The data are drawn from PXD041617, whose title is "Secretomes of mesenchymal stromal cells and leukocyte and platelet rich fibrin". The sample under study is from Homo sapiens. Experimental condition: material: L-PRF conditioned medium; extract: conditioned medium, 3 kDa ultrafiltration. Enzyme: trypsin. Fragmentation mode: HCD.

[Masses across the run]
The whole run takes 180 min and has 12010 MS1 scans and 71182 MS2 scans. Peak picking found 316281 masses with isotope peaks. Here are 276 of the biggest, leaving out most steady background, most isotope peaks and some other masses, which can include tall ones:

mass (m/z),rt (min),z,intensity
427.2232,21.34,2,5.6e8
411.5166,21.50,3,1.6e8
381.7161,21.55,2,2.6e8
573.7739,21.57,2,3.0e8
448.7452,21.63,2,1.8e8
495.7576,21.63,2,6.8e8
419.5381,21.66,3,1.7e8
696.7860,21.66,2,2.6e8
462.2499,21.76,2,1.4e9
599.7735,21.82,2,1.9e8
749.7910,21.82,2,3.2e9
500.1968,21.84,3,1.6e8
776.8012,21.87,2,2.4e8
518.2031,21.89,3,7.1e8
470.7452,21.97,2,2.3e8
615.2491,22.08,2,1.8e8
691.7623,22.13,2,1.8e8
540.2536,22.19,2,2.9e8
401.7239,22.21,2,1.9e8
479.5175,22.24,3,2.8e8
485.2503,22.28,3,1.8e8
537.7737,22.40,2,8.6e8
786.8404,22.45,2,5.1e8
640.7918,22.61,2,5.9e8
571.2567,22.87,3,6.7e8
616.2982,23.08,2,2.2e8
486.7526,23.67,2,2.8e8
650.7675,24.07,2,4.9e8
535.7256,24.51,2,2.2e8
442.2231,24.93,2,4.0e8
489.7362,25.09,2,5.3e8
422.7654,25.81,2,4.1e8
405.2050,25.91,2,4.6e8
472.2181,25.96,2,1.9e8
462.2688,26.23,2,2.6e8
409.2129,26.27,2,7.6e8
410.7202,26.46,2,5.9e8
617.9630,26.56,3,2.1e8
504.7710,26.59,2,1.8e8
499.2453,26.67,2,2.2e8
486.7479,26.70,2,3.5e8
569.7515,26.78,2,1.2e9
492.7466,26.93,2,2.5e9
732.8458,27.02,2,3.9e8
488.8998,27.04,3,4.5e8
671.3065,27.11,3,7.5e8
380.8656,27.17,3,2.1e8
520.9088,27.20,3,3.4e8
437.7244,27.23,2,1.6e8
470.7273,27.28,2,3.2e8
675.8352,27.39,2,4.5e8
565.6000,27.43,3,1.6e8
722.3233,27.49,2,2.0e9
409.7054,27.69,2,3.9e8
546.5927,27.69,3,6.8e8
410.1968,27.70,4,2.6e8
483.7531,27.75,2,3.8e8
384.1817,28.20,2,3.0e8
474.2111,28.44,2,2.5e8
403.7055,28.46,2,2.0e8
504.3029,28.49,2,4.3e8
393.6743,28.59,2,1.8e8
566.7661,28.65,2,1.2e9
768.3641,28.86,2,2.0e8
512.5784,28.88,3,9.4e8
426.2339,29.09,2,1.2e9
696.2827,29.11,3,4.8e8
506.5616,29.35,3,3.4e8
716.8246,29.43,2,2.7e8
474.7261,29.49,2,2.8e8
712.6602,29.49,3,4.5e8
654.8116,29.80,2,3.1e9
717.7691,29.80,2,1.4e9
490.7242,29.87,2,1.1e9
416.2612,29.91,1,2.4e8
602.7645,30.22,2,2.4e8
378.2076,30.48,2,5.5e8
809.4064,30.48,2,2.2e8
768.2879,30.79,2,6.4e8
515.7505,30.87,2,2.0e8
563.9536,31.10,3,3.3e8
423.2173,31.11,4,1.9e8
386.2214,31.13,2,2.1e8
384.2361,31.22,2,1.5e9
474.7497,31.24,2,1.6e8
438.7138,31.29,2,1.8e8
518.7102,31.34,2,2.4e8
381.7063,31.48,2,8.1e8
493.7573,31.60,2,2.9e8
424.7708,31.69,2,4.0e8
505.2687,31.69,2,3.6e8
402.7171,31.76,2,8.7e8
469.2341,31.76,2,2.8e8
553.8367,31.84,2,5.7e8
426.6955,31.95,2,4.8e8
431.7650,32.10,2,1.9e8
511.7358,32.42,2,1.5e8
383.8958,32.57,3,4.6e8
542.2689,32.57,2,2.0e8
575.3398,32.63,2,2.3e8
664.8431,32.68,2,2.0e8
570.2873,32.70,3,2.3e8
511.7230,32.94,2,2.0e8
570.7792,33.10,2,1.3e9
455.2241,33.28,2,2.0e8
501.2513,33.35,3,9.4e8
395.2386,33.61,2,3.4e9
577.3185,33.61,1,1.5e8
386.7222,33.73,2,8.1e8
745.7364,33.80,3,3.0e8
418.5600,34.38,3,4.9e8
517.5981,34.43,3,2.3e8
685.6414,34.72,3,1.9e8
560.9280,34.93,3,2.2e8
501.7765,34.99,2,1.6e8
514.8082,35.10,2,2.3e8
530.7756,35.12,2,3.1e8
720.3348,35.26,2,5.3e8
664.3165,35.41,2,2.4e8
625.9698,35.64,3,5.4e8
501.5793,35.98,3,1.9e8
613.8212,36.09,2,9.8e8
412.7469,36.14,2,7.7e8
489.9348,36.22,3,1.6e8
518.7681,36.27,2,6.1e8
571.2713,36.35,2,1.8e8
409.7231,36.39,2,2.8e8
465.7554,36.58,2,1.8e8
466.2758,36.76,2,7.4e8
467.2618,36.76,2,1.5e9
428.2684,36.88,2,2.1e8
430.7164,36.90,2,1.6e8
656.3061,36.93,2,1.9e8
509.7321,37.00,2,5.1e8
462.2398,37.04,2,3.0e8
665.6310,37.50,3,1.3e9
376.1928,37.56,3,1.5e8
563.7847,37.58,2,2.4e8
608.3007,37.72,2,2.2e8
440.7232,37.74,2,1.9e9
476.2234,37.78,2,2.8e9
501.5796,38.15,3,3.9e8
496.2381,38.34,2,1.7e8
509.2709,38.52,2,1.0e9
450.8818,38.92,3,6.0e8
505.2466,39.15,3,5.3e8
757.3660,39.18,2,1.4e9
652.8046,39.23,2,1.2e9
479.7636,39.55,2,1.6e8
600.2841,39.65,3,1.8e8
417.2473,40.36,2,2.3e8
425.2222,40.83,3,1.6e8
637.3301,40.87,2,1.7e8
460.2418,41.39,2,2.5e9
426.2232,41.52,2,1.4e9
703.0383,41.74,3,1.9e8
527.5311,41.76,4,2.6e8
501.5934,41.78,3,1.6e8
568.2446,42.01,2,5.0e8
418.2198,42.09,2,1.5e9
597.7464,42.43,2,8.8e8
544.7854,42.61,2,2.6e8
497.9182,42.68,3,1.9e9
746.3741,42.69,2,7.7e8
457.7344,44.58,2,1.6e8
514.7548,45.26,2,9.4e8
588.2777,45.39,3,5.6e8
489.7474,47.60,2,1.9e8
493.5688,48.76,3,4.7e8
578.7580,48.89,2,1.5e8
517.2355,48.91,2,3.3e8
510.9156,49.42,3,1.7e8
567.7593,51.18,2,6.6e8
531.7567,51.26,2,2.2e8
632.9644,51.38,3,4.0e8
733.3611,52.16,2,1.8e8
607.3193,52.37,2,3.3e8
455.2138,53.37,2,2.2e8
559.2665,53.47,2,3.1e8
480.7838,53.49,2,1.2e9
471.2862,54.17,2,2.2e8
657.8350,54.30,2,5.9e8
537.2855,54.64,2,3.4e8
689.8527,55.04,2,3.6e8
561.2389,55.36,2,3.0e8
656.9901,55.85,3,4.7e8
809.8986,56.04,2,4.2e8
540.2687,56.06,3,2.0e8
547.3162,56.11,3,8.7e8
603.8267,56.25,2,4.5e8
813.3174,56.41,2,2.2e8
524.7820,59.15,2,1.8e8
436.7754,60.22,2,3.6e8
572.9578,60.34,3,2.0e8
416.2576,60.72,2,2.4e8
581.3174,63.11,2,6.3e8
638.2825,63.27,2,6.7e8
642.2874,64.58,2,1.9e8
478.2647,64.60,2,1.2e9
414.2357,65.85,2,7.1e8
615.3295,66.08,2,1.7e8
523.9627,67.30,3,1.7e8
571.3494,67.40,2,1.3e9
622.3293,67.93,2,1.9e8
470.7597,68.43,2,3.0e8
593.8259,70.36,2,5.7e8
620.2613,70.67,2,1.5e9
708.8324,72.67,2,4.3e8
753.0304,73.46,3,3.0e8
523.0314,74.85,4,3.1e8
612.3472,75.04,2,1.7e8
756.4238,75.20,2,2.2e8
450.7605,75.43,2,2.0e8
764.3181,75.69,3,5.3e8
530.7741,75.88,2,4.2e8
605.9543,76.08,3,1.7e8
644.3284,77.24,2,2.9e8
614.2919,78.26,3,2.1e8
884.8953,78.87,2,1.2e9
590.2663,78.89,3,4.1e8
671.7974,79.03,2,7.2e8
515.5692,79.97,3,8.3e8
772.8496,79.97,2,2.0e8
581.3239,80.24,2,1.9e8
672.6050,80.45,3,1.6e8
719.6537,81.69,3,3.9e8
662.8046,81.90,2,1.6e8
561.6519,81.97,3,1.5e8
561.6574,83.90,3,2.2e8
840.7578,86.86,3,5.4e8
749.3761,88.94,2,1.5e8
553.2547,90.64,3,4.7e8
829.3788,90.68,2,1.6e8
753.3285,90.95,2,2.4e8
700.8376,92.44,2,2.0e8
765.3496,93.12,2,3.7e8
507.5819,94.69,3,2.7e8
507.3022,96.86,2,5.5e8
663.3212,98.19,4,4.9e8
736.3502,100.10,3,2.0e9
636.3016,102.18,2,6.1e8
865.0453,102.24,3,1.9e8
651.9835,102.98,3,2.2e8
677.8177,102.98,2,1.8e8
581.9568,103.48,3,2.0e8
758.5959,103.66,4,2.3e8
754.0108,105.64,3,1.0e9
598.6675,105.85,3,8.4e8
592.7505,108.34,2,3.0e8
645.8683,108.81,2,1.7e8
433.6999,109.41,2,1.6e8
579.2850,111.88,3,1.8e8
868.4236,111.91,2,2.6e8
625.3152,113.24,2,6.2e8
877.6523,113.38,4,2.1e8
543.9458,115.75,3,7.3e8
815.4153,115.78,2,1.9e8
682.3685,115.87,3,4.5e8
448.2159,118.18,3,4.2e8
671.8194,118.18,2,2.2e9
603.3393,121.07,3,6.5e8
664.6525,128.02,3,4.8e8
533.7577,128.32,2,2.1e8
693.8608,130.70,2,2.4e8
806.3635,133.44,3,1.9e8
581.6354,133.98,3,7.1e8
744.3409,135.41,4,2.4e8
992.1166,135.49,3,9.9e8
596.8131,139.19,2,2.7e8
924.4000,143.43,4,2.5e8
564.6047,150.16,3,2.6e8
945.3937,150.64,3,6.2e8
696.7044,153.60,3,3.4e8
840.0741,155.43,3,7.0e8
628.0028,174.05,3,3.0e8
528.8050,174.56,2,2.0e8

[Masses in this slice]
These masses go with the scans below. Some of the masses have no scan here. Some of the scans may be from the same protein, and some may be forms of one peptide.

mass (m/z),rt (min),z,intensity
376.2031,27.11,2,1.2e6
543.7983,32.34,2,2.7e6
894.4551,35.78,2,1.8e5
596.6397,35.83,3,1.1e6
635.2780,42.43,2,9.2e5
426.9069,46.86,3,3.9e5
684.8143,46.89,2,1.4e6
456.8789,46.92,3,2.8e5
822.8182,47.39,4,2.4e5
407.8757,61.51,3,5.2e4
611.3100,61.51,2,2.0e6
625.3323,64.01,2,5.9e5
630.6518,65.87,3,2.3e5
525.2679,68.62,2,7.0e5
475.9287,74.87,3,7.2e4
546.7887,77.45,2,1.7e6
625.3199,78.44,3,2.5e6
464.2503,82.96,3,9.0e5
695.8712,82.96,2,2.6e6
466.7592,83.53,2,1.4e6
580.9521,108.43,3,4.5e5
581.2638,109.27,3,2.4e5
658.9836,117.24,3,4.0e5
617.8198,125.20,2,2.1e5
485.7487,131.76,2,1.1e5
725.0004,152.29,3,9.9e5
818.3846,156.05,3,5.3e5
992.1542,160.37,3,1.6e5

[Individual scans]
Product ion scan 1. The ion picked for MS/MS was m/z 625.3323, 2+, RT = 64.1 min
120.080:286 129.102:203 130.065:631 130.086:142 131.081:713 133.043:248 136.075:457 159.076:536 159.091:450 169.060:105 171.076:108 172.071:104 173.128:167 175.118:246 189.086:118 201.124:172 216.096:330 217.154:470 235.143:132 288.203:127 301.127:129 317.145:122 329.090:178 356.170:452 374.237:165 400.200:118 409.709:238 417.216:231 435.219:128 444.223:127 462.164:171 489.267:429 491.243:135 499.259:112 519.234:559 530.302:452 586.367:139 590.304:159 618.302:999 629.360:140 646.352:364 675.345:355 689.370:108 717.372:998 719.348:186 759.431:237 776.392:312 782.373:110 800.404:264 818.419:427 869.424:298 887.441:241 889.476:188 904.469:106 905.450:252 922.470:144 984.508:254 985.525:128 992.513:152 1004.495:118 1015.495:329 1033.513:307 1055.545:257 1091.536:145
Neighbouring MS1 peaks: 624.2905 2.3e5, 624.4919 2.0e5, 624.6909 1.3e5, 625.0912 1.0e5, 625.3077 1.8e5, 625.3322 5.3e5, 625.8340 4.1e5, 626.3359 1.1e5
Call: FAHYVVTSQVV (99%)
Protein: Inter-alpha-trypsin inhibitor heavy chain H1 (ITIH1, P19827)
Fragment assignments: 120.080: Imm-F | 136.075: Imm-Y | 217.154: y2 | 317.145: int(TSQ) | 356.170: b3 | 400.200: int(HYV) | 409.709: b7 2+ | 444.223: b8-H2O 2+ | 491.243: a4 | 519.234: b4 | 590.304: a5 | 618.302: b5 | 717.372: b6 | 800.404: b7-H2O | 818.419: b7 | 887.441: b8-H2O | 905.450: b8 | 1015.495: b9-H2O | 1033.513: b9

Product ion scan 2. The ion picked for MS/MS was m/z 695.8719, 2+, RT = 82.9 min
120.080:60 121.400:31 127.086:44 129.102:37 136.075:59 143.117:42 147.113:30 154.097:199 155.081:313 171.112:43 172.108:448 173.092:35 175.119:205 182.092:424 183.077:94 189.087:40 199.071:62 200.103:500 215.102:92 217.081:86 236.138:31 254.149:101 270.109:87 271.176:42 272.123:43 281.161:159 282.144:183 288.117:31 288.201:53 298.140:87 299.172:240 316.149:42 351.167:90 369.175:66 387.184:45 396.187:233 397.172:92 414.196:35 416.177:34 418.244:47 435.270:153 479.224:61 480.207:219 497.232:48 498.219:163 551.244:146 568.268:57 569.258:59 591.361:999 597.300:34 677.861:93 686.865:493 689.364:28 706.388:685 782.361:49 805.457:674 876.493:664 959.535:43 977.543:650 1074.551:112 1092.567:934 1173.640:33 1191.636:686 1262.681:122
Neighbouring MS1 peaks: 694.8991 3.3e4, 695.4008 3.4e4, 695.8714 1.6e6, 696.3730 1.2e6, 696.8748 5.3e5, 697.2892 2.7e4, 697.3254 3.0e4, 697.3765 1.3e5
Call: QAVDTAVDGVFIR (99%)
Protein: Inter-alpha-trypsin inhibitor heavy chain H1 (ITIH1, P19827)
Fragment assignments: 120.080: Imm-F | 143.117: int(AV-CO) | 155.081: int(TA-H2O) | 171.112: int(AV) | 172.108: a2 | 173.092: int(TA) | 175.119: y1 | 182.092: b2-H2O | 183.077: b2-NH3 | 189.087: int(DT-CO) | 199.071: int(DT-H2O) | 200.103: b2 | 215.102: int(VD) | 217.081: int(DT) | 270.109: int(DTA-H2O) | 271.176: a3 | 272.123: int(VDG) | 281.161: b3-H2O | 282.144: b3-NH3 | 288.117: int(DTA) | 288.201: y2 | 298.140: int(VDT-H2O) | 299.172: b3 | 316.149: int(VDT) | 396.187: b4-H2O | 397.172: b4-NH3 | 414.196: b4 | 418.244: y3-NH3 | 435.270: y3 | 497.232: b5-H2O | 498.219: b5-NH3 | 568.268: b6-H2O | 569.258: b6-NH3 | 591.361: y5 | 686.865: parent-H2O 2+ | 689.364: y6-NH3 | 706.388: y6 | 782.361: b8-H2O | 805.457: y7 | 876.493: y8 | 959.535: y9-H2O | 977.543: y9 | 1074.551: y10-H2O | 1092.567: y10 | 1191.636: y11 | 1262.681: y12

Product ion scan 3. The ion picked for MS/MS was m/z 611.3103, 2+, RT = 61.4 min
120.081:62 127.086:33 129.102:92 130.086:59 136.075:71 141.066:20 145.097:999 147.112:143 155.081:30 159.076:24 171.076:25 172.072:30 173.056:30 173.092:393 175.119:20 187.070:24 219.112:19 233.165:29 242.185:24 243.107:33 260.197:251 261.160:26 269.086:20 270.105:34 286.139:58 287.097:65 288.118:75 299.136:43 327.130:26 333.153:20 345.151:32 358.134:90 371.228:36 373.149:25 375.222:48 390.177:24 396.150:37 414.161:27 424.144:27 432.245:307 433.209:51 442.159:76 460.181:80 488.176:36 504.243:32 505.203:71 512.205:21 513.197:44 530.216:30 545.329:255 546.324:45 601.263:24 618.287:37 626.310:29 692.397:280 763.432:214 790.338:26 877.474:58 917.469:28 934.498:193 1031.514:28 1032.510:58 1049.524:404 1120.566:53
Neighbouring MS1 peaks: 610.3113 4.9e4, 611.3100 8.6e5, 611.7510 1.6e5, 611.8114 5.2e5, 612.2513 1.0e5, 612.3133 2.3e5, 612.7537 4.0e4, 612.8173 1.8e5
Call: TADGNAFIGDIK (99%)
Protein: Inter-alpha-trypsin inhibitor heavy chain H1 (ITIH1, P19827)
Fragment assignments: 120.081: Imm-F | 129.102: y1-H2O | 130.086: y1-NH3 | 145.097: a2 | 147.112: y1 | 155.081: b2-H2O | 159.076: int(AD-CO) | 172.072: int(GN) | 173.056: int(DG) | 173.092: b2 | 187.070: int(AD) | 219.112: int(AF) | 233.165: int(FI-CO) | 242.185: y2-H2O | 243.107: int(GNA) | 260.197: y2 | 261.160: int(FI) | 270.105: b3-H2O | 286.139: int(IGD) | 287.097: int(DGN) | 288.118: b3 | 327.130: b4-H2O | 333.153: int(NAF) | 358.134: int(ADGN) | 375.222: y3 | 390.177: int(GNAF) | 432.245: y4 | 433.209: int(FIGD) | 442.159: b5-NH3 | 512.205: b6-H2O | 513.197: b6-NH3 | 530.216: b6 | 545.329: y5 | 692.397: y6 | 763.432: y7 | 877.474: y8 | 917.469: y9-NH3 | 934.498: y9 | 1031.514: y10-H2O | 1049.524: y10 | 1120.566: y11

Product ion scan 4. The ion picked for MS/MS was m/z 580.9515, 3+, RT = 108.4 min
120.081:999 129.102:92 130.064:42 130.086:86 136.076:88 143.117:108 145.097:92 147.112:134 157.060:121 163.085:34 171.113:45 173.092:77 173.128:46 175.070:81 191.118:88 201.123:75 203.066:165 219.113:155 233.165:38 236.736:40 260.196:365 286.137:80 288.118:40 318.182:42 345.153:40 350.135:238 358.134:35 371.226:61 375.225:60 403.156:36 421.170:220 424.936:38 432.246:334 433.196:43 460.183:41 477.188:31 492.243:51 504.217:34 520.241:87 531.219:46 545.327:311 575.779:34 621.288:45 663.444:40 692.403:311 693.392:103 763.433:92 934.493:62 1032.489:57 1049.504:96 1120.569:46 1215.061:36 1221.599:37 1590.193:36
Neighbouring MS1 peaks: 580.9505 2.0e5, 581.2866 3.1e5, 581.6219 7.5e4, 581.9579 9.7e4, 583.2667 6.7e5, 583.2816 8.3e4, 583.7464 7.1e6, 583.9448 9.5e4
Compared with scan 3, this peptide measures about 519.23 Da heavier. Recurring here: scan 3's y2, y3, y4, y5, y6, y7, y9 and y11.
Call: SDFAVTADGNAFIGDIK (99%)
Protein: Inter-alpha-trypsin inhibitor heavy chain H1 (ITIH1, P19827)
Fragment assignments: 120.081: Imm-F | 129.102: y1-H2O | 130.086: y1-NH3 | 143.117: int(AV-CO) | 145.097: int(TA-CO) | 147.112: y1 | 171.113: int(AV) | 173.092: int(TA) | 173.128: int(VT-CO) | 175.070: a2 | 191.118: int(FA-CO) | 201.123: int(VT) | 203.066: b2 | 219.113: int(FA) | 260.196: y2 | 286.137: int(IGD) | 288.118: int(TAD) | 318.182: int(FAV) | 350.135: b3 | 358.134: int(ADGN) | 375.225: y3 | 403.156: b4-H2O | 421.170: b4 | 432.246: y4 | 492.243: a5 | 520.241: b5 | 545.327: y5 | 621.288: b6 | 692.403: y6 | 763.433: y7 | 934.493: y9 | 1032.489: y10-NH3 | 1120.569: y11 | 1221.599: y12

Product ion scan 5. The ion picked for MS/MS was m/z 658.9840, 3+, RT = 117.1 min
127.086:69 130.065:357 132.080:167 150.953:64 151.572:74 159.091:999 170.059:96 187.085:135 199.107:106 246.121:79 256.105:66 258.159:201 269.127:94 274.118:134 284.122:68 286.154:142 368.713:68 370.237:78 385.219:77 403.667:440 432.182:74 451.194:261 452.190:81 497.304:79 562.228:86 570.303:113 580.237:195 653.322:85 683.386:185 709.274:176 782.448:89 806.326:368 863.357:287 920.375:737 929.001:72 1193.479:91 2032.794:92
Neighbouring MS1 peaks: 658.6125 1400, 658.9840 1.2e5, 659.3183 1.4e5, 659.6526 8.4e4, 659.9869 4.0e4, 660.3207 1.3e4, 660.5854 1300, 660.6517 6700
Call: WVVQGLVSWGGPEEC[Carbamidomethyl]GSK (99%)
Protein: Isoform 2 of Mannan-binding lectin serine protease 1 (MASP1, P48740-2)
Fragment assignments: 159.091: Imm-W | 246.121: int(SW-CO) | 256.105: int(SW-H2O) | 258.159: a2 | 274.118: int(SW) | 284.122: int(GPE) | 286.154: b2 | 385.219: b3 | 403.667: y7 2+ | 432.182: y8 2+ | 451.194: y4 | 562.228: y5-H2O | 570.303: b5 | 580.237: y5 | 683.386: b6 | 709.274: y6 | 782.448: b7 | 806.326: y7 | 863.357: y8 | 920.375: y9 | 1193.479: y11

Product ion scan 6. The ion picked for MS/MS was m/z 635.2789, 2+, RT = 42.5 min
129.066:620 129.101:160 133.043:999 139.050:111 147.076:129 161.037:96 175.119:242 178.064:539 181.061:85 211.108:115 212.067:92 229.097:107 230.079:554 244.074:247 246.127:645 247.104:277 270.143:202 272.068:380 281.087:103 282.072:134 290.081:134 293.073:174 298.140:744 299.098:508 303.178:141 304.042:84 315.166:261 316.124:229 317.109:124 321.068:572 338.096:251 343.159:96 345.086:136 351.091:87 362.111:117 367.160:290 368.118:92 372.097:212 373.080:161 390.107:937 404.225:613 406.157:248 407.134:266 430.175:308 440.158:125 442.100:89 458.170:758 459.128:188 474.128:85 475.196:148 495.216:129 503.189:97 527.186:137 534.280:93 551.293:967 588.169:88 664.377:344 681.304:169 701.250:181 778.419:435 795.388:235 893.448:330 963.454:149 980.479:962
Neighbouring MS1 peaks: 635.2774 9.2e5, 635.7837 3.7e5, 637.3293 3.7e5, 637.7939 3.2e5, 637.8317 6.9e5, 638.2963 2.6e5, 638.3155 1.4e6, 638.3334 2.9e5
Call: EC[Carbamidomethyl]SDNLFTQR (99%)
Protein: Isoform 2 of Mannan-binding lectin serine protease 1 (MASP1, P48740-2) (or a close relative)
Fragment assignments: 133.043: Imm-C(cam) | 175.119: y1 | 272.068: b2-H2O | 290.081: b2 | 299.098: int(SDN-H2O) | 303.178: y2 | 317.109: int(SDN) | 343.159: int(DNL) | 404.225: y3 | 474.128: b4-H2O | 551.293: y4 | 588.169: b5-H2O | 664.377: y5 | 701.250: b6-H2O | 778.419: y6 | 893.448: y7 | 963.454: y8-NH3 | 980.479: y8

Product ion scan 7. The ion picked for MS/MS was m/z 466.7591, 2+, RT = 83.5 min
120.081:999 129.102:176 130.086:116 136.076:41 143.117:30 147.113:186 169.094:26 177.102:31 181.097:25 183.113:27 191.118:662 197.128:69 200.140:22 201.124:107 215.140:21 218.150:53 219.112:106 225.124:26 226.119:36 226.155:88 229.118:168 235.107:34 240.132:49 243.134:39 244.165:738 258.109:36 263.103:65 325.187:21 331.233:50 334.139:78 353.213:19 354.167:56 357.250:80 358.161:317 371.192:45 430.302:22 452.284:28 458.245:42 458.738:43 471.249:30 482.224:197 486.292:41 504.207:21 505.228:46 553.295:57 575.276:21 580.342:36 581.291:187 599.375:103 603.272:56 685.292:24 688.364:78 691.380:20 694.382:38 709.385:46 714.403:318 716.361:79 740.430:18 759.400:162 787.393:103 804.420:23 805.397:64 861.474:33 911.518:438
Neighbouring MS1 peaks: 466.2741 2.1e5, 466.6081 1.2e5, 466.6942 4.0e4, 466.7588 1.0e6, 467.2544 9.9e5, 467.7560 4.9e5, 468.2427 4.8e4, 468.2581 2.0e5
Call: AFDLEIPK (99%)
Protein: Inter-alpha-trypsin inhibitor heavy chain H1 (ITIH1, P19827)
Fragment assignments: 120.081: Imm-F | 129.102: y1-H2O | 130.086: y1-NH3 | 147.113: y1 | 191.118: a2 | 201.124: int(DL-CO) | 215.140: int(LE-CO) | 219.112: b2 | 225.124: int(LE-H2O) | 226.155: y2-H2O | 229.118: int(DL) | 235.107: int(FD-CO) | 243.134: int(LE) | 244.165: y2 | 263.103: int(FD) | 334.139: b3 | 357.250: y3 | 358.161: int(DLE) | 458.245: parent-NH3 2+ | 486.292: y4 | 505.228: int(FDLE) | 599.375: y5 | 714.403: y6 | 861.474: y7

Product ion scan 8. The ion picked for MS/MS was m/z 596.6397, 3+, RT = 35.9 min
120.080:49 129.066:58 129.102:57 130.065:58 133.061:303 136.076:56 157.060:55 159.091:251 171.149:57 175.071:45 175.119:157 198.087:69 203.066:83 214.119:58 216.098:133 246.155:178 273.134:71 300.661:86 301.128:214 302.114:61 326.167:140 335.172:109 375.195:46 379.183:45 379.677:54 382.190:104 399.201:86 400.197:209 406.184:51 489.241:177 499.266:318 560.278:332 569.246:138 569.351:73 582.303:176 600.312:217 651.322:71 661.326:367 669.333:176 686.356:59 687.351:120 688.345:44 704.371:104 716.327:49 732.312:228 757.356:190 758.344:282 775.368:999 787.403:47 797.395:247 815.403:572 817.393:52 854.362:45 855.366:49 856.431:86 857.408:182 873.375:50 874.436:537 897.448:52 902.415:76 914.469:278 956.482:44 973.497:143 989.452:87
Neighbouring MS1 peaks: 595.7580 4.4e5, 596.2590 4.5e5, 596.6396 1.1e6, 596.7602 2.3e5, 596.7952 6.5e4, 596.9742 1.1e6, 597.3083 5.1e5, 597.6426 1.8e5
Call: HYVVTSQVVNTANEAR (99%)
Protein: Inter-alpha-trypsin inhibitor heavy chain H1 (ITIH1, P19827)
Fragment assignments: 136.076: Imm-Y | 175.119: y1 | 198.087: int(SQ-H2O) | 214.119: int(VN) | 216.098: int(SQ) | 246.155: y2 | 273.134: a2 | 300.661: b5 2+ | 301.128: b2 | 335.172: b6-H2O 2+ | 375.195: y3 | 379.183: y7-H2O 2+ | 379.677: y7-NH3 2+ | 382.190: b3-H2O | 399.201: b7-H2O 2+ | 400.197: b3 | 489.241: y4 | 499.266: b4 | 560.278: y5 | 582.303: b5-H2O | 600.312: b5 | 661.326: y6 | 669.333: b6-H2O | 687.351: b6 | 757.356: y7-H2O | 758.344: y7-NH3 | 775.368: y7 | 787.403: a7 | 797.395: b7-H2O | 815.403: b7 | 856.431: y8-H2O | 857.408: y8-NH3 | 874.436: y8 | 897.448: b8-NH3 | 914.469: b8 | 956.482: y9-NH3 | 973.497: y9

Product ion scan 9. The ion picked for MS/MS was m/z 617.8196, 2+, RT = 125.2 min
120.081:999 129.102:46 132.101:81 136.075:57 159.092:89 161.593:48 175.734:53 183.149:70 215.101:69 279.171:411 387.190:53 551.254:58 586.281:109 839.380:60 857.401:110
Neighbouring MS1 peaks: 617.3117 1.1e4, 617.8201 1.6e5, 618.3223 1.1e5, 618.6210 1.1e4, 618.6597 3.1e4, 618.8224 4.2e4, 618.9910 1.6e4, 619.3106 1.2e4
Call: QAVDTAVDGVFI (85%)
Protein: Inter-alpha-trypsin inhibitor heavy chain H1 (ITIH1, P19827)
Fragment assignments: 120.081: Imm-F | 132.101: y1 | 215.101: int(VD) | 279.171: y2 | 387.190: int(AVDT) | 586.281: b6 | 839.380: b9-H2O | 857.401: b9

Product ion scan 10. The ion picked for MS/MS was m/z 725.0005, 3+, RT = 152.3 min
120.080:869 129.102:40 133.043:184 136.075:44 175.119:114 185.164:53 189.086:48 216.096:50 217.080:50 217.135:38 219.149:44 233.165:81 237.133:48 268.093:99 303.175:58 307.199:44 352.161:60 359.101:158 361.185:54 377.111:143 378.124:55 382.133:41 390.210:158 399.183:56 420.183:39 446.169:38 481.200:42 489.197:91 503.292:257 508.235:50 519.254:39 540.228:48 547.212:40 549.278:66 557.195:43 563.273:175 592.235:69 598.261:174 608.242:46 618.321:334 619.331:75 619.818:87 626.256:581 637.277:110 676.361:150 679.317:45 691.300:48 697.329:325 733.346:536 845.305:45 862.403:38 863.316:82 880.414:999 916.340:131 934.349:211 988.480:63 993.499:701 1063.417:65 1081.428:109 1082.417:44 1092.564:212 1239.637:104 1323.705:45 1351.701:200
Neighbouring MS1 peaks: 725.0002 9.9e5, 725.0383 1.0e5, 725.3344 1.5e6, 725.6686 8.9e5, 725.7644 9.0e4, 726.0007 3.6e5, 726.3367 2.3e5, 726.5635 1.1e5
Call: DTC[Carbamidomethyl]LGDSGGAFVIFDDLSQR (99%)
Protein: Isoform 2 of Mannan-binding lectin serine protease 1 (MASP1, P48740-2)
Fragment assignments: 120.080: Imm-F | 133.043: Imm-C(cam) | 175.119: y1 | 189.086: a2 | 216.096: int(SQ) | 217.080: b2 | 303.175: y2 | 359.101: b3-H2O | 377.111: b3 | 390.210: y3 | 446.169: int(C[Carbamidomethyl]LGD) | 503.292: y4 | 547.212: b5 | 618.321: y5 | 733.346: y6 | 845.305: b9-H2O | 862.403: y7-H2O | 863.316: b9 | 880.414: y7 | 916.340: b10-H2O | 934.349: b10 | 993.499: y8 | 1063.417: b11-H2O | 1081.428: b11 | 1092.564: y9 | 1239.637: y10

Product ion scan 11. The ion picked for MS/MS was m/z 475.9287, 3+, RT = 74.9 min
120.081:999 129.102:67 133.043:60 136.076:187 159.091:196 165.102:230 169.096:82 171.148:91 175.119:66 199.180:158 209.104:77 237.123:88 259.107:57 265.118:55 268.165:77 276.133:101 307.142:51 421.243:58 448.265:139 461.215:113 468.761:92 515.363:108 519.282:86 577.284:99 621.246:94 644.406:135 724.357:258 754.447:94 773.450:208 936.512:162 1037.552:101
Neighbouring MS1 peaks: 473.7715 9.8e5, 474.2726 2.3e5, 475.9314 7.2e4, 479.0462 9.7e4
Call: FQLTYEEVLKR (99%)
Protein: Inter-alpha-trypsin inhibitor heavy chain H1 (ITIH1, P19827)
Fragment assignments: 120.081: Imm-F | 136.076: Imm-Y | 175.119: y1 | 237.123: int(TY-CO) | 259.107: b2-NH3 | 265.118: int(TY) | 276.133: b2 | 468.761: y7 2+ | 515.363: y4 | 519.282: y8 2+ | 644.406: y5 | 773.450: y6 | 936.512: y7 | 1037.552: y8

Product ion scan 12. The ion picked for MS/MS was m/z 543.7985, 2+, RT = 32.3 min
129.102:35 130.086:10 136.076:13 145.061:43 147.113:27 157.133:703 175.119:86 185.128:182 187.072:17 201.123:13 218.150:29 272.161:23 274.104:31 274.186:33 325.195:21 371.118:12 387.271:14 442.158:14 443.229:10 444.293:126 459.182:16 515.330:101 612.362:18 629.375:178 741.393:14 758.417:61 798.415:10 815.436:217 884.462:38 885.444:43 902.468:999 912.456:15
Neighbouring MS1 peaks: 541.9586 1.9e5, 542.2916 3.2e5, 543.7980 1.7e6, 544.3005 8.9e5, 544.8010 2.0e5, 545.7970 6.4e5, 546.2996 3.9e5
Call: AISGENAGLVR (99%)
Protein: Inter-alpha-trypsin inhibitor heavy chain H1 (ITIH1, P19827)
Fragment assignments: 145.061: int(SG) | 157.133: a2 | 175.119: y1 | 185.128: b2 | 187.072: int(GE) | 201.123: int(IS) | 272.161: b3 | 274.104: int(SGE) | 274.186: y2 | 387.271: y3 | 443.229: y9-NH3 2+ | 444.293: y4 | 515.330: y5 | 629.375: y6 | 741.393: y7-NH3 | 758.417: y7 | 798.415: y8-NH3 | 815.436: y8 | 884.462: y9-H2O | 885.444: y9-NH3 | 902.468: y9

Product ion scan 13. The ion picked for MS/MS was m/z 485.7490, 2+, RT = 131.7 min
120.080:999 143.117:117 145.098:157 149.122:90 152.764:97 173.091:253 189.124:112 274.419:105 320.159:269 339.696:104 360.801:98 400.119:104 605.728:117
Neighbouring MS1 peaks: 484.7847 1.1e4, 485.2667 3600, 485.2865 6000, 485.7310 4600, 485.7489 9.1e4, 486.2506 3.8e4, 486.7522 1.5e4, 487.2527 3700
Call: TAFISDFAV (50%)
Protein: Inter-alpha-trypsin inhibitor heavy chain H1 (ITIH1, P19827), if the peptide is right
Fragment assignments: 120.080: Imm-F | 145.098: a2 | 173.091: b2 | 189.124: y2 | 320.159: b3

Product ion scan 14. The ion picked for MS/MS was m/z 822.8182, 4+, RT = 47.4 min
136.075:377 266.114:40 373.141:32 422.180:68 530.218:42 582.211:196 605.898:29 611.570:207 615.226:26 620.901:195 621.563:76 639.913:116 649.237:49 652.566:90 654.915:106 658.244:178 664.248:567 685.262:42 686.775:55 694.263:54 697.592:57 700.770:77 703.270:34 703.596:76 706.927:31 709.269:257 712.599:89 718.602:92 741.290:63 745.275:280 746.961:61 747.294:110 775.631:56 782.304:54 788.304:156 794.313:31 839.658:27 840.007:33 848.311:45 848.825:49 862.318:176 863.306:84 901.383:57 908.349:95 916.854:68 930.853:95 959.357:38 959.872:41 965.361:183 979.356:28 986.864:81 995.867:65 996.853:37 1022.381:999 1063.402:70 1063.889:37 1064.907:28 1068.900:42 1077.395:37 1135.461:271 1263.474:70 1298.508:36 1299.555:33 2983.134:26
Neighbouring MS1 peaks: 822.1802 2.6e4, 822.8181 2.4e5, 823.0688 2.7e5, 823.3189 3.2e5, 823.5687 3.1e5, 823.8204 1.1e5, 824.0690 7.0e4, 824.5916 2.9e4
Call: no confident match

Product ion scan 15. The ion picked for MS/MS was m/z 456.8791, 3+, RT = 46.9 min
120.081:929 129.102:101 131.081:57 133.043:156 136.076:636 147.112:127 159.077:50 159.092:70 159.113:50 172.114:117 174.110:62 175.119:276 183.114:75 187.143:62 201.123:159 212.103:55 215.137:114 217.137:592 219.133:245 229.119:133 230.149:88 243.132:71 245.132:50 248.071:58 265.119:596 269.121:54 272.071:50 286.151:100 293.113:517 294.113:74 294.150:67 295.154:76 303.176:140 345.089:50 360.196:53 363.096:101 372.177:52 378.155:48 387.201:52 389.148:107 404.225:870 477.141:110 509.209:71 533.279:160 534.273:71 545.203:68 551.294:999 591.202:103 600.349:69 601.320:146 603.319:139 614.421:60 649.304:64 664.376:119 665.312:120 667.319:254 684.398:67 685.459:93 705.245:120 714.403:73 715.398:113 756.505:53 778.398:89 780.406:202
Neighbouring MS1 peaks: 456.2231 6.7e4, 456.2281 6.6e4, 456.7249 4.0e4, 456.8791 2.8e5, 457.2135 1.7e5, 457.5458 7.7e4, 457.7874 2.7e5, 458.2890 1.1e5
Compared with scan 6, the neutral mass is about 99.07 Da heavier. Recurring here: that scan's y1, y2, y3, y4 and y5. Shifted by that mass: that scan's b2 to 389.148 (b3 here).
Call: VEC[Carbamidomethyl]SDNLFTQR (99%)
Protein: Isoform 2 of Mannan-binding lectin serine protease 1 (MASP1, P48740-2) (or a close relative)
Fragment assignments: 120.081: Imm-F | 133.043: Imm-C(cam) | 175.119: y1 | 201.123: a2 | 229.119: b2 | 248.071: int(C[Carbamidomethyl]S) | 286.151: y2-NH3 | 303.176: y2 | 363.096: int(C[Carbamidomethyl]SD) | 387.201: y3-NH3 | 389.148: b3 | 404.225: y3 | 477.141: int(C[Carbamidomethyl]SDN) | 533.279: y4-H2O | 534.273: y4-NH3 | 551.294: y4 | 591.202: b5 | 664.376: y5 | 705.245: b6

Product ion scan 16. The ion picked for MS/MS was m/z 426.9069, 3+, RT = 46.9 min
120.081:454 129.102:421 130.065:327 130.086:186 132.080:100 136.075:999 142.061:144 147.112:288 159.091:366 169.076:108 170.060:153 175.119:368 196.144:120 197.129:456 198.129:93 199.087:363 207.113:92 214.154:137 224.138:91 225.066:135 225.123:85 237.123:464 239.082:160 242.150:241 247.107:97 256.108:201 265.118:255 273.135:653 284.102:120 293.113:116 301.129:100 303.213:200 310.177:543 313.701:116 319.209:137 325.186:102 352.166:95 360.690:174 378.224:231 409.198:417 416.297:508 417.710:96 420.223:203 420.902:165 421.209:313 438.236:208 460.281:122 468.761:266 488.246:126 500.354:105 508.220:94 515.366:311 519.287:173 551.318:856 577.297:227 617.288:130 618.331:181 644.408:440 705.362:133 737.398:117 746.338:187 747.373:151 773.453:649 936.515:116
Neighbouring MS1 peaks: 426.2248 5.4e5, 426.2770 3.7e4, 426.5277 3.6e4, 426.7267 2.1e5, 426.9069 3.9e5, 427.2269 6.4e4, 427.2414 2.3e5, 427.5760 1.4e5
Against scan 11, the neutral mass is about 147.07 Da lighter. Shared peaks include that scan's y1, y4, y5, y6, y7, y7 2+ and y8 2+.
Call: QLTYEEVLKR (99%)
Protein: Inter-alpha-trypsin inhibitor heavy chain H1 (ITIH1, P19827)
Fragment assignments: 136.075: Imm-Y | 175.119: y1 | 214.154: a2 | 224.138: b2-H2O | 225.123: b2-NH3 | 242.150: b2 | 303.213: y2 | 313.701: y5-H2O 2+ | 325.186: b3-H2O | 378.224: y6-H2O 2+ | 416.297: y3 | 420.902: parent-H2O 3+ | 468.761: y7 2+ | 488.246: b4-H2O | 515.366: y4 | 519.287: y8 2+ | 617.288: b5-H2O | 644.408: y5 | 746.338: b6-H2O | 773.453: y6 | 936.515: y7

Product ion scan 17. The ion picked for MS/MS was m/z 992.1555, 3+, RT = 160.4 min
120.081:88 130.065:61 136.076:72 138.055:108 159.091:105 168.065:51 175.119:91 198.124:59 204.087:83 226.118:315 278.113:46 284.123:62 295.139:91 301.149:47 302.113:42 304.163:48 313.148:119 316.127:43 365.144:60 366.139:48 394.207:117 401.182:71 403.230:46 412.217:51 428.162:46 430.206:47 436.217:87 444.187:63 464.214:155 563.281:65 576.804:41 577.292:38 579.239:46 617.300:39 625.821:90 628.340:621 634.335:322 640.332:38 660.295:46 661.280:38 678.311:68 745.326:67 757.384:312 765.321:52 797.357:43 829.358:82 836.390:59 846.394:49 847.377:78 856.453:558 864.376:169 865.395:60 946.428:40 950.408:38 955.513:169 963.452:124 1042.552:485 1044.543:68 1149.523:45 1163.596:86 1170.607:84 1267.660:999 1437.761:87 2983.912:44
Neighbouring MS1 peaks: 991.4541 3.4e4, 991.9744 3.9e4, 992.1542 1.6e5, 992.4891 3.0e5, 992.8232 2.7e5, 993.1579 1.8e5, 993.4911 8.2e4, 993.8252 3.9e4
Call: VSNYVDWVWEQMGLPQSVVEPQVER (99%)
Protein: Isoform 2 of Mannan-binding lectin serine protease 1 (MASP1, P48740-2)
Fragment assignments: 136.076: Imm-Y | 159.091: Imm-W | 175.119: y1 | 198.124: int(PQ-CO) | 226.118: int(PQ) | 278.113: int(NY) | 284.123: b3-NH3 | 295.139: int(PQS-H2O) | 301.149: b3 | 302.113: int(DW) | 304.163: y2 | 313.148: int(PQS) | 316.127: int(WE) | 365.144: int(SNY) | 401.182: int(VDW) | 403.230: y3 | 412.217: int(PQSV) | 436.217: a4 | 444.187: int(WEQ) | 464.214: b4 | 563.281: b5 | 576.804: y10-H2O 2+ | 577.292: y10-NH3 2+ | 625.821: y11-NH3 2+ | 628.340: y5 | 634.335: y11 2+ | 640.332: int(PQSVVE) | 660.295: b6-H2O | 661.280: b6-NH3 | 678.311: b6 | 757.384: y6 | 836.390: a7 | 856.453: y7 | 864.376: b7 | 946.428: b8-NH3 | 955.513: y8 | 963.452: b8 | 1042.552: y9 | 1149.523: b9 | 1170.607: y10 | 1267.660: y11 | 1437.761: y13

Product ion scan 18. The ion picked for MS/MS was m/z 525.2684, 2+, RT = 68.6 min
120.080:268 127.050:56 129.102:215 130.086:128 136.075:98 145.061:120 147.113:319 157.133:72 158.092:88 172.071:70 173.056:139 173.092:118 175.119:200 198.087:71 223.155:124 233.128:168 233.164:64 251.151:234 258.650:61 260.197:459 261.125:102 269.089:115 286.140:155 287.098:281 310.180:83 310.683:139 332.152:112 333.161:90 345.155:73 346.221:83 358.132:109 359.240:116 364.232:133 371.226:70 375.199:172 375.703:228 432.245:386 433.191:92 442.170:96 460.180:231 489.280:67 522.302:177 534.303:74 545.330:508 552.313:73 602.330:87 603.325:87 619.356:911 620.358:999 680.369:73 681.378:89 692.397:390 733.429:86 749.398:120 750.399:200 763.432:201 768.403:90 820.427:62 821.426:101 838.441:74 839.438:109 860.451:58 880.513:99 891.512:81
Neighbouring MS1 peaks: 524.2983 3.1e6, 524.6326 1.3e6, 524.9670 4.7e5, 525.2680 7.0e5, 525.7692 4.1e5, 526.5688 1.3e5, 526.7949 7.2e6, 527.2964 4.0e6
Against scan 3, the neutral mass is about 172.08 Da lighter. The peaks in common include scan 3's y1, y2, y4, y5, y6 and y7. Moved by the same mass: that scan's b6 to 358.132 (b4 here).
Call: DGNAFIGDIK (99%)
Protein: Inter-alpha-trypsin inhibitor heavy chain H1 (ITIH1, P19827)
Fragment assignments: 120.080: Imm-F | 129.102: y1-H2O | 130.086: y1-NH3 | 145.061: a2 | 147.113: y1 | 173.056: b2 | 260.197: y2 | 269.089: b3-H2O | 286.140: int(IGD) | 287.098: b3 | 358.132: b4 | 432.245: y4 | 545.330: y5 | 692.397: y6 | 763.432: y7 | 860.451: y8-NH3

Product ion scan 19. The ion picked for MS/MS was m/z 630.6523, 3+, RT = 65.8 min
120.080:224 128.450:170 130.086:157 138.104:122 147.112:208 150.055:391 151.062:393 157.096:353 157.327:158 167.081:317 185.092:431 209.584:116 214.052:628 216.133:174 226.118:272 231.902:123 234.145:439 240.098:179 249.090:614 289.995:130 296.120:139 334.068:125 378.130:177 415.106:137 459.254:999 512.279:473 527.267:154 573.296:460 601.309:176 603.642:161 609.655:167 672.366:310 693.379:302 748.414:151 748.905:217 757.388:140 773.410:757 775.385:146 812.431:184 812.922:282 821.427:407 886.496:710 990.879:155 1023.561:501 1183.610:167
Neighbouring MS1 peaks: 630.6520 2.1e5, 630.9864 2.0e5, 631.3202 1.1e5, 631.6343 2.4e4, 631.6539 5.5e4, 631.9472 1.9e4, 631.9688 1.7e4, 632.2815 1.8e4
Call: TM[Oxidation]EQFTIHLTVNPQSK (99%)
Protein: Inter-alpha-trypsin inhibitor heavy chain H1 (ITIH1, P19827)
Fragment assignments: 120.080: Imm-F | 130.086: y1-NH3 | 147.112: y1 | 185.092: b2-CH4SO | 216.133: y2-H2O | 226.118: int(PQ) | 234.145: y2 | 249.090: b2 | 378.130: b3 | 459.254: y4 | 512.279: y9 2+ | 573.296: y5 | 672.366: y6 | 773.410: y7 | 812.431: y14-H2O 2+ | 812.922: y14-NH3 2+ | 821.427: y14 2+ | 886.496: y8 | 1023.561: y9

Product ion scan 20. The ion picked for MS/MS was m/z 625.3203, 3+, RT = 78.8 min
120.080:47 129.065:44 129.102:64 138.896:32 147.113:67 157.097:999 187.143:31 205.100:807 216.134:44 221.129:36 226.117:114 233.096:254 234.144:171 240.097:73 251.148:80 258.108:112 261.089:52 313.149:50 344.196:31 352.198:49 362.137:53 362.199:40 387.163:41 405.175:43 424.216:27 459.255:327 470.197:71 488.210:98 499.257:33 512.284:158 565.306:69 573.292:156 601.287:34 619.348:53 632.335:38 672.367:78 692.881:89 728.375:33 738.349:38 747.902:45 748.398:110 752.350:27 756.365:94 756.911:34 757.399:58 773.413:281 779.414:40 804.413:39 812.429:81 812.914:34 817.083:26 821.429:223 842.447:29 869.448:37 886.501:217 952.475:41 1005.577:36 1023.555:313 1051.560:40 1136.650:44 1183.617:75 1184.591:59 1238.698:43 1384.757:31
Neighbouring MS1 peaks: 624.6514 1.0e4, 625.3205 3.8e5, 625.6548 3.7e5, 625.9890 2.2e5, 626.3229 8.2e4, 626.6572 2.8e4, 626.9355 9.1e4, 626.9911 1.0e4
Relative to scan 19, the neutral mass is about 16.00 Da lighter. The peaks in common include that scan's y4, y5, y6, y7, y8, y9, y9 2+ and y14 2+. Moved by the same mass: that scan's b2 to 233.096, b3 to 362.137.
Call: TMEQFTIHLTVNPQSK (99%)
Protein: Inter-alpha-trypsin inhibitor heavy chain H1 (ITIH1, P19827)
Fragment assignments: 120.080: Imm-F | 129.102: y1-H2O | 147.113: y1 | 205.100: a2 | 216.134: y2-H2O | 221.129: y4-H2O 2+ | 226.117: int(PQ) | 233.096: b2 | 234.144: y2 | 240.097: int(EQ-H2O) | 251.148: int(IH) | 258.108: int(EQ) | 261.089: int(ME) | 313.149: int(PQS) | 344.196: y3-H2O | 352.198: int(TIH) | 362.137: b3 | 362.199: y3 | 387.163: int(EQF-H2O) | 405.175: int(EQF) | 459.255: y4 | 512.284: y9 2+ | 573.292: y5 | 619.348: y11 2+ | 672.367: y6 | 692.881: y12 2+ | 747.902: y13-H2O 2+ | 748.398: y13-NH3 2+ | 756.911: y13 2+ | 773.413: y7 | 812.429: y14-H2O 2+ | 812.914: y14-NH3 2+ | 821.429: y14 2+ | 886.501: y8 | 1023.555: y9 | 1136.650: y10 | 1384.757: y12

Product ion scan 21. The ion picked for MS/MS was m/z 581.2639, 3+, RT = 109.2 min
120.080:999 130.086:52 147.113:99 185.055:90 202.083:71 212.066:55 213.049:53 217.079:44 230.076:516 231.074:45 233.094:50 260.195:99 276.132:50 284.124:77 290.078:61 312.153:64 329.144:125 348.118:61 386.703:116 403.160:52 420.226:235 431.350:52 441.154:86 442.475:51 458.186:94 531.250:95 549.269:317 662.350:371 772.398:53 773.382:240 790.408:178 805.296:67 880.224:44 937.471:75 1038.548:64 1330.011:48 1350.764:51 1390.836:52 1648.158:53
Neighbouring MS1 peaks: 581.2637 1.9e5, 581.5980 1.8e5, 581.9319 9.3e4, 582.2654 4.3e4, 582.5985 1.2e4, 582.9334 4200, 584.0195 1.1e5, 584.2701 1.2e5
Call: DNVEMDTFQIEC[Carbamidomethyl]LK (99%)
Protein: Isoform 2 of Mannan-binding lectin serine protease 1 (MASP1, P48740-2) (or a close relative)
Fragment assignments: 120.080: Imm-F | 130.086: y1-NH3 | 147.113: y1 | 202.083: a2 | 212.066: b2-H2O | 213.049: b2-NH3 | 217.079: int(DT) | 230.076: b2 | 260.195: y2 | 276.132: int(FQ) | 290.078: int(EC[Carbamidomethyl]) | 329.144: b3 | 386.703: y6-H2O 2+ | 403.160: int(IEC[Carbamidomethyl]) | 420.226: y3 | 441.154: b4-NH3 | 458.186: b4 | 531.250: y4-H2O | 549.269: y4 | 662.350: y5 | 772.398: y6-H2O | 773.382: y6-NH3 | 790.408: y6 | 805.296: b7 | 937.471: y7

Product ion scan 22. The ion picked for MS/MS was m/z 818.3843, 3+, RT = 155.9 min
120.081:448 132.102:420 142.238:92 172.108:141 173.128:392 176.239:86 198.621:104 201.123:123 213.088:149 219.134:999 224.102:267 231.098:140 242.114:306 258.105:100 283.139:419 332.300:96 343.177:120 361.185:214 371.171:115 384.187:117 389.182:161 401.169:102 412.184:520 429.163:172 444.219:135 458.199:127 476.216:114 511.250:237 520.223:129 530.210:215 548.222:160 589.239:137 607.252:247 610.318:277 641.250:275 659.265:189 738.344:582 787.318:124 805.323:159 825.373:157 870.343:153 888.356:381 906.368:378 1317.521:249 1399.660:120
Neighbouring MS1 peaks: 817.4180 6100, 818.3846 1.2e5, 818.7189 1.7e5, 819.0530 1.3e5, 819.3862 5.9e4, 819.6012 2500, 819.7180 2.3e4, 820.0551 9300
Call: ETTDTEQTPGQEVVLSPGSFMSI (90%)
Protein: Isoform 2 of Mannan-binding lectin serine protease 1 (MASP1, P48740-2) (or a close relative)
Fragment assignments: 120.081: Imm-F | 132.102: y1 | 201.123: y2-H2O | 213.088: b2-H2O | 219.134: y2 | 224.102: int(SPG-H2O) | 231.098: b2 | 242.114: int(SPG) | 283.139: int(PGQ) | 384.187: int(QTPG) | 389.182: int(PGSF) | 412.184: int(PGQE) | 429.163: b4-H2O | 511.250: int(PGQEV) | 520.223: a5 | 530.210: b5-H2O | 548.222: b5 | 607.252: int(PGSFMS) | 610.318: int(PGQEVV) | 659.265: b6-H2O | 738.344: y7 | 787.318: b7-H2O | 805.323: b7 | 825.373: y8 | 888.356: b8-H2O | 906.368: b8 | 1317.521: b12

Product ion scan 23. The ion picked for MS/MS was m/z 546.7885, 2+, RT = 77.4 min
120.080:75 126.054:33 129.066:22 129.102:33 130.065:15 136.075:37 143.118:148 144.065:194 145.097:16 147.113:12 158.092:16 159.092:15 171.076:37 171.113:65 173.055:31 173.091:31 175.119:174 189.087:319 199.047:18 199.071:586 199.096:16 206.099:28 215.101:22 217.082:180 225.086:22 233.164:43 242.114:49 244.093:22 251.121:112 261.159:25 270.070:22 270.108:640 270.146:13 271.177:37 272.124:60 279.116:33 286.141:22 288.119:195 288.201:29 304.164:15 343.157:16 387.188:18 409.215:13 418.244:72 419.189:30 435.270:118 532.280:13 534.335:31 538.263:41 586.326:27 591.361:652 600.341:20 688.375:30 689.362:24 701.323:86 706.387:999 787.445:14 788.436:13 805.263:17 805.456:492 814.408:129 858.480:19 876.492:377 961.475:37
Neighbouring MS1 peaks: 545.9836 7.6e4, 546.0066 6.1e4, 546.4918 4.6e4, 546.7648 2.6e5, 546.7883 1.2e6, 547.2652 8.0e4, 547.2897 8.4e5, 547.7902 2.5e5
Compared with scan 2, this peptide measures about 298.17 Da lighter. The peaks in common include scan 2's y1, y2, y3, y5, y6, y7 and y8.
Call: DTAVDGVFIR (99%)
Protein: Inter-alpha-trypsin inhibitor heavy chain H1 (ITIH1, P19827)
Fragment assignments: 120.080: Imm-F | 143.118: int(AV-CO) | 145.097: int(TA-CO) | 158.092: y1-NH3 | 171.113: int(AV) | 173.055: int(DG) | 173.091: int(TA) | 175.119: y1 | 189.087: a2 | 199.071: b2-H2O | 215.101: int(VD) | 217.082: b2 | 233.164: int(FI-CO) | 261.159: int(FI) | 270.108: b3-H2O | 271.177: y2-NH3 | 272.124: int(VDG) | 286.141: int(AVD) | 288.119: b3 | 288.201: y2 | 304.164: int(GVF) | 387.188: b4 | 418.244: y3-NH3 | 419.189: int(DGVF) | 435.270: y3 | 534.335: y4 | 591.361: y5 | 688.375: y6-H2O | 689.362: y6-NH3 | 706.387: y6 | 787.445: y7-H2O | 788.436: y7-NH3 | 805.456: y7 | 858.480: y8-H2O | 876.492: y8

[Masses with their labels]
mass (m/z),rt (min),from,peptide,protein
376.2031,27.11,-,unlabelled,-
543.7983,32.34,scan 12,AISGENAGLVR,ITIH1
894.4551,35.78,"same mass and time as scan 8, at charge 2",HYVVTSQVVNTANEAR,ITIH1
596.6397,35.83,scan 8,HYVVTSQVVNTANEAR,ITIH1
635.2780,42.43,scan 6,EC[Carbamidomethyl]SDNLFTQR,MASP1 (or a close relative)
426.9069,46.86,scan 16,QLTYEEVLKR,ITIH1
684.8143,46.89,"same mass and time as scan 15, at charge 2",VEC[Carbamidomethyl]SDNLFTQR,MASP1 (or a close relative)
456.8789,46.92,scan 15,VEC[Carbamidomethyl]SDNLFTQR,MASP1 (or a close relative)
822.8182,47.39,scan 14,unlabelled,-
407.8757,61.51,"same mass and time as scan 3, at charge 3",TADGNAFIGDIK,ITIH1
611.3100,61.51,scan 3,TADGNAFIGDIK,ITIH1
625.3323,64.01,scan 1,FAHYVVTSQVV,ITIH1
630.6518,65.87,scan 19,TM[Oxidation]EQFTIHLTVNPQSK,ITIH1
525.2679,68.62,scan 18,DGNAFIGDIK,ITIH1
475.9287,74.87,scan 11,FQLTYEEVLKR,ITIH1
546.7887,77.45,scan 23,DTAVDGVFIR,ITIH1
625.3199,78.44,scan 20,TMEQFTIHLTVNPQSK,ITIH1
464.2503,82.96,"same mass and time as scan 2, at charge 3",QAVDTAVDGVFIR,ITIH1
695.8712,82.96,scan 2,QAVDTAVDGVFIR,ITIH1
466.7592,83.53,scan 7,AFDLEIPK,ITIH1
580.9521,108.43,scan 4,SDFAVTADGNAFIGDIK,ITIH1
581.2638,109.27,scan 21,DNVEMDTFQIEC[Carbamidomethyl]LK,MASP1 (or a close relative)
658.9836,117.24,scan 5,WVVQGLVSWGGPEEC[Carbamidomethyl]GSK,MASP1
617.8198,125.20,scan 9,QAVDTAVDGVFI,ITIH1
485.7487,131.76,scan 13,TAFISDFAV (only a guess),"ITIH1, if the peptide is right"
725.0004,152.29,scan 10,DTC[Carbamidomethyl]LGDSGGAFVIFDDLSQR,MASP1
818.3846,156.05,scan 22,ETTDTEQTPGQEVVLSPGSFMSI,MASP1 (or a close relative)
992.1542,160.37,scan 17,VSNYVDWVWEQMGLPQSVVEPQVER,MASP1

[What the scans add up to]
- Scans 1, 2, 3, 4, 7, 8, 9, 11, 12, 16, 18, 19, 20 and 23: 13 peptides of Inter-alpha-trypsin inhibitor heavy chain H1 (ITIH1, P19827). These scans cover residues 42-54, 66-83, 86-93, 98-114, 127-137, 142-157 and 160-170 of its 911 residues. Scan 13 may belong here too.
- Scans 5, 6, 10, 15, 17, 21 and 22: 7 peptides of Isoform 2 of Mannan-binding lectin serine protease 1 (MASP1, P48740-2). These scans cover residues 94-116, 183-193, 338-351, 658-695 and 704-728 of its 728 residues. 4 of the peptides could also come from a close relative.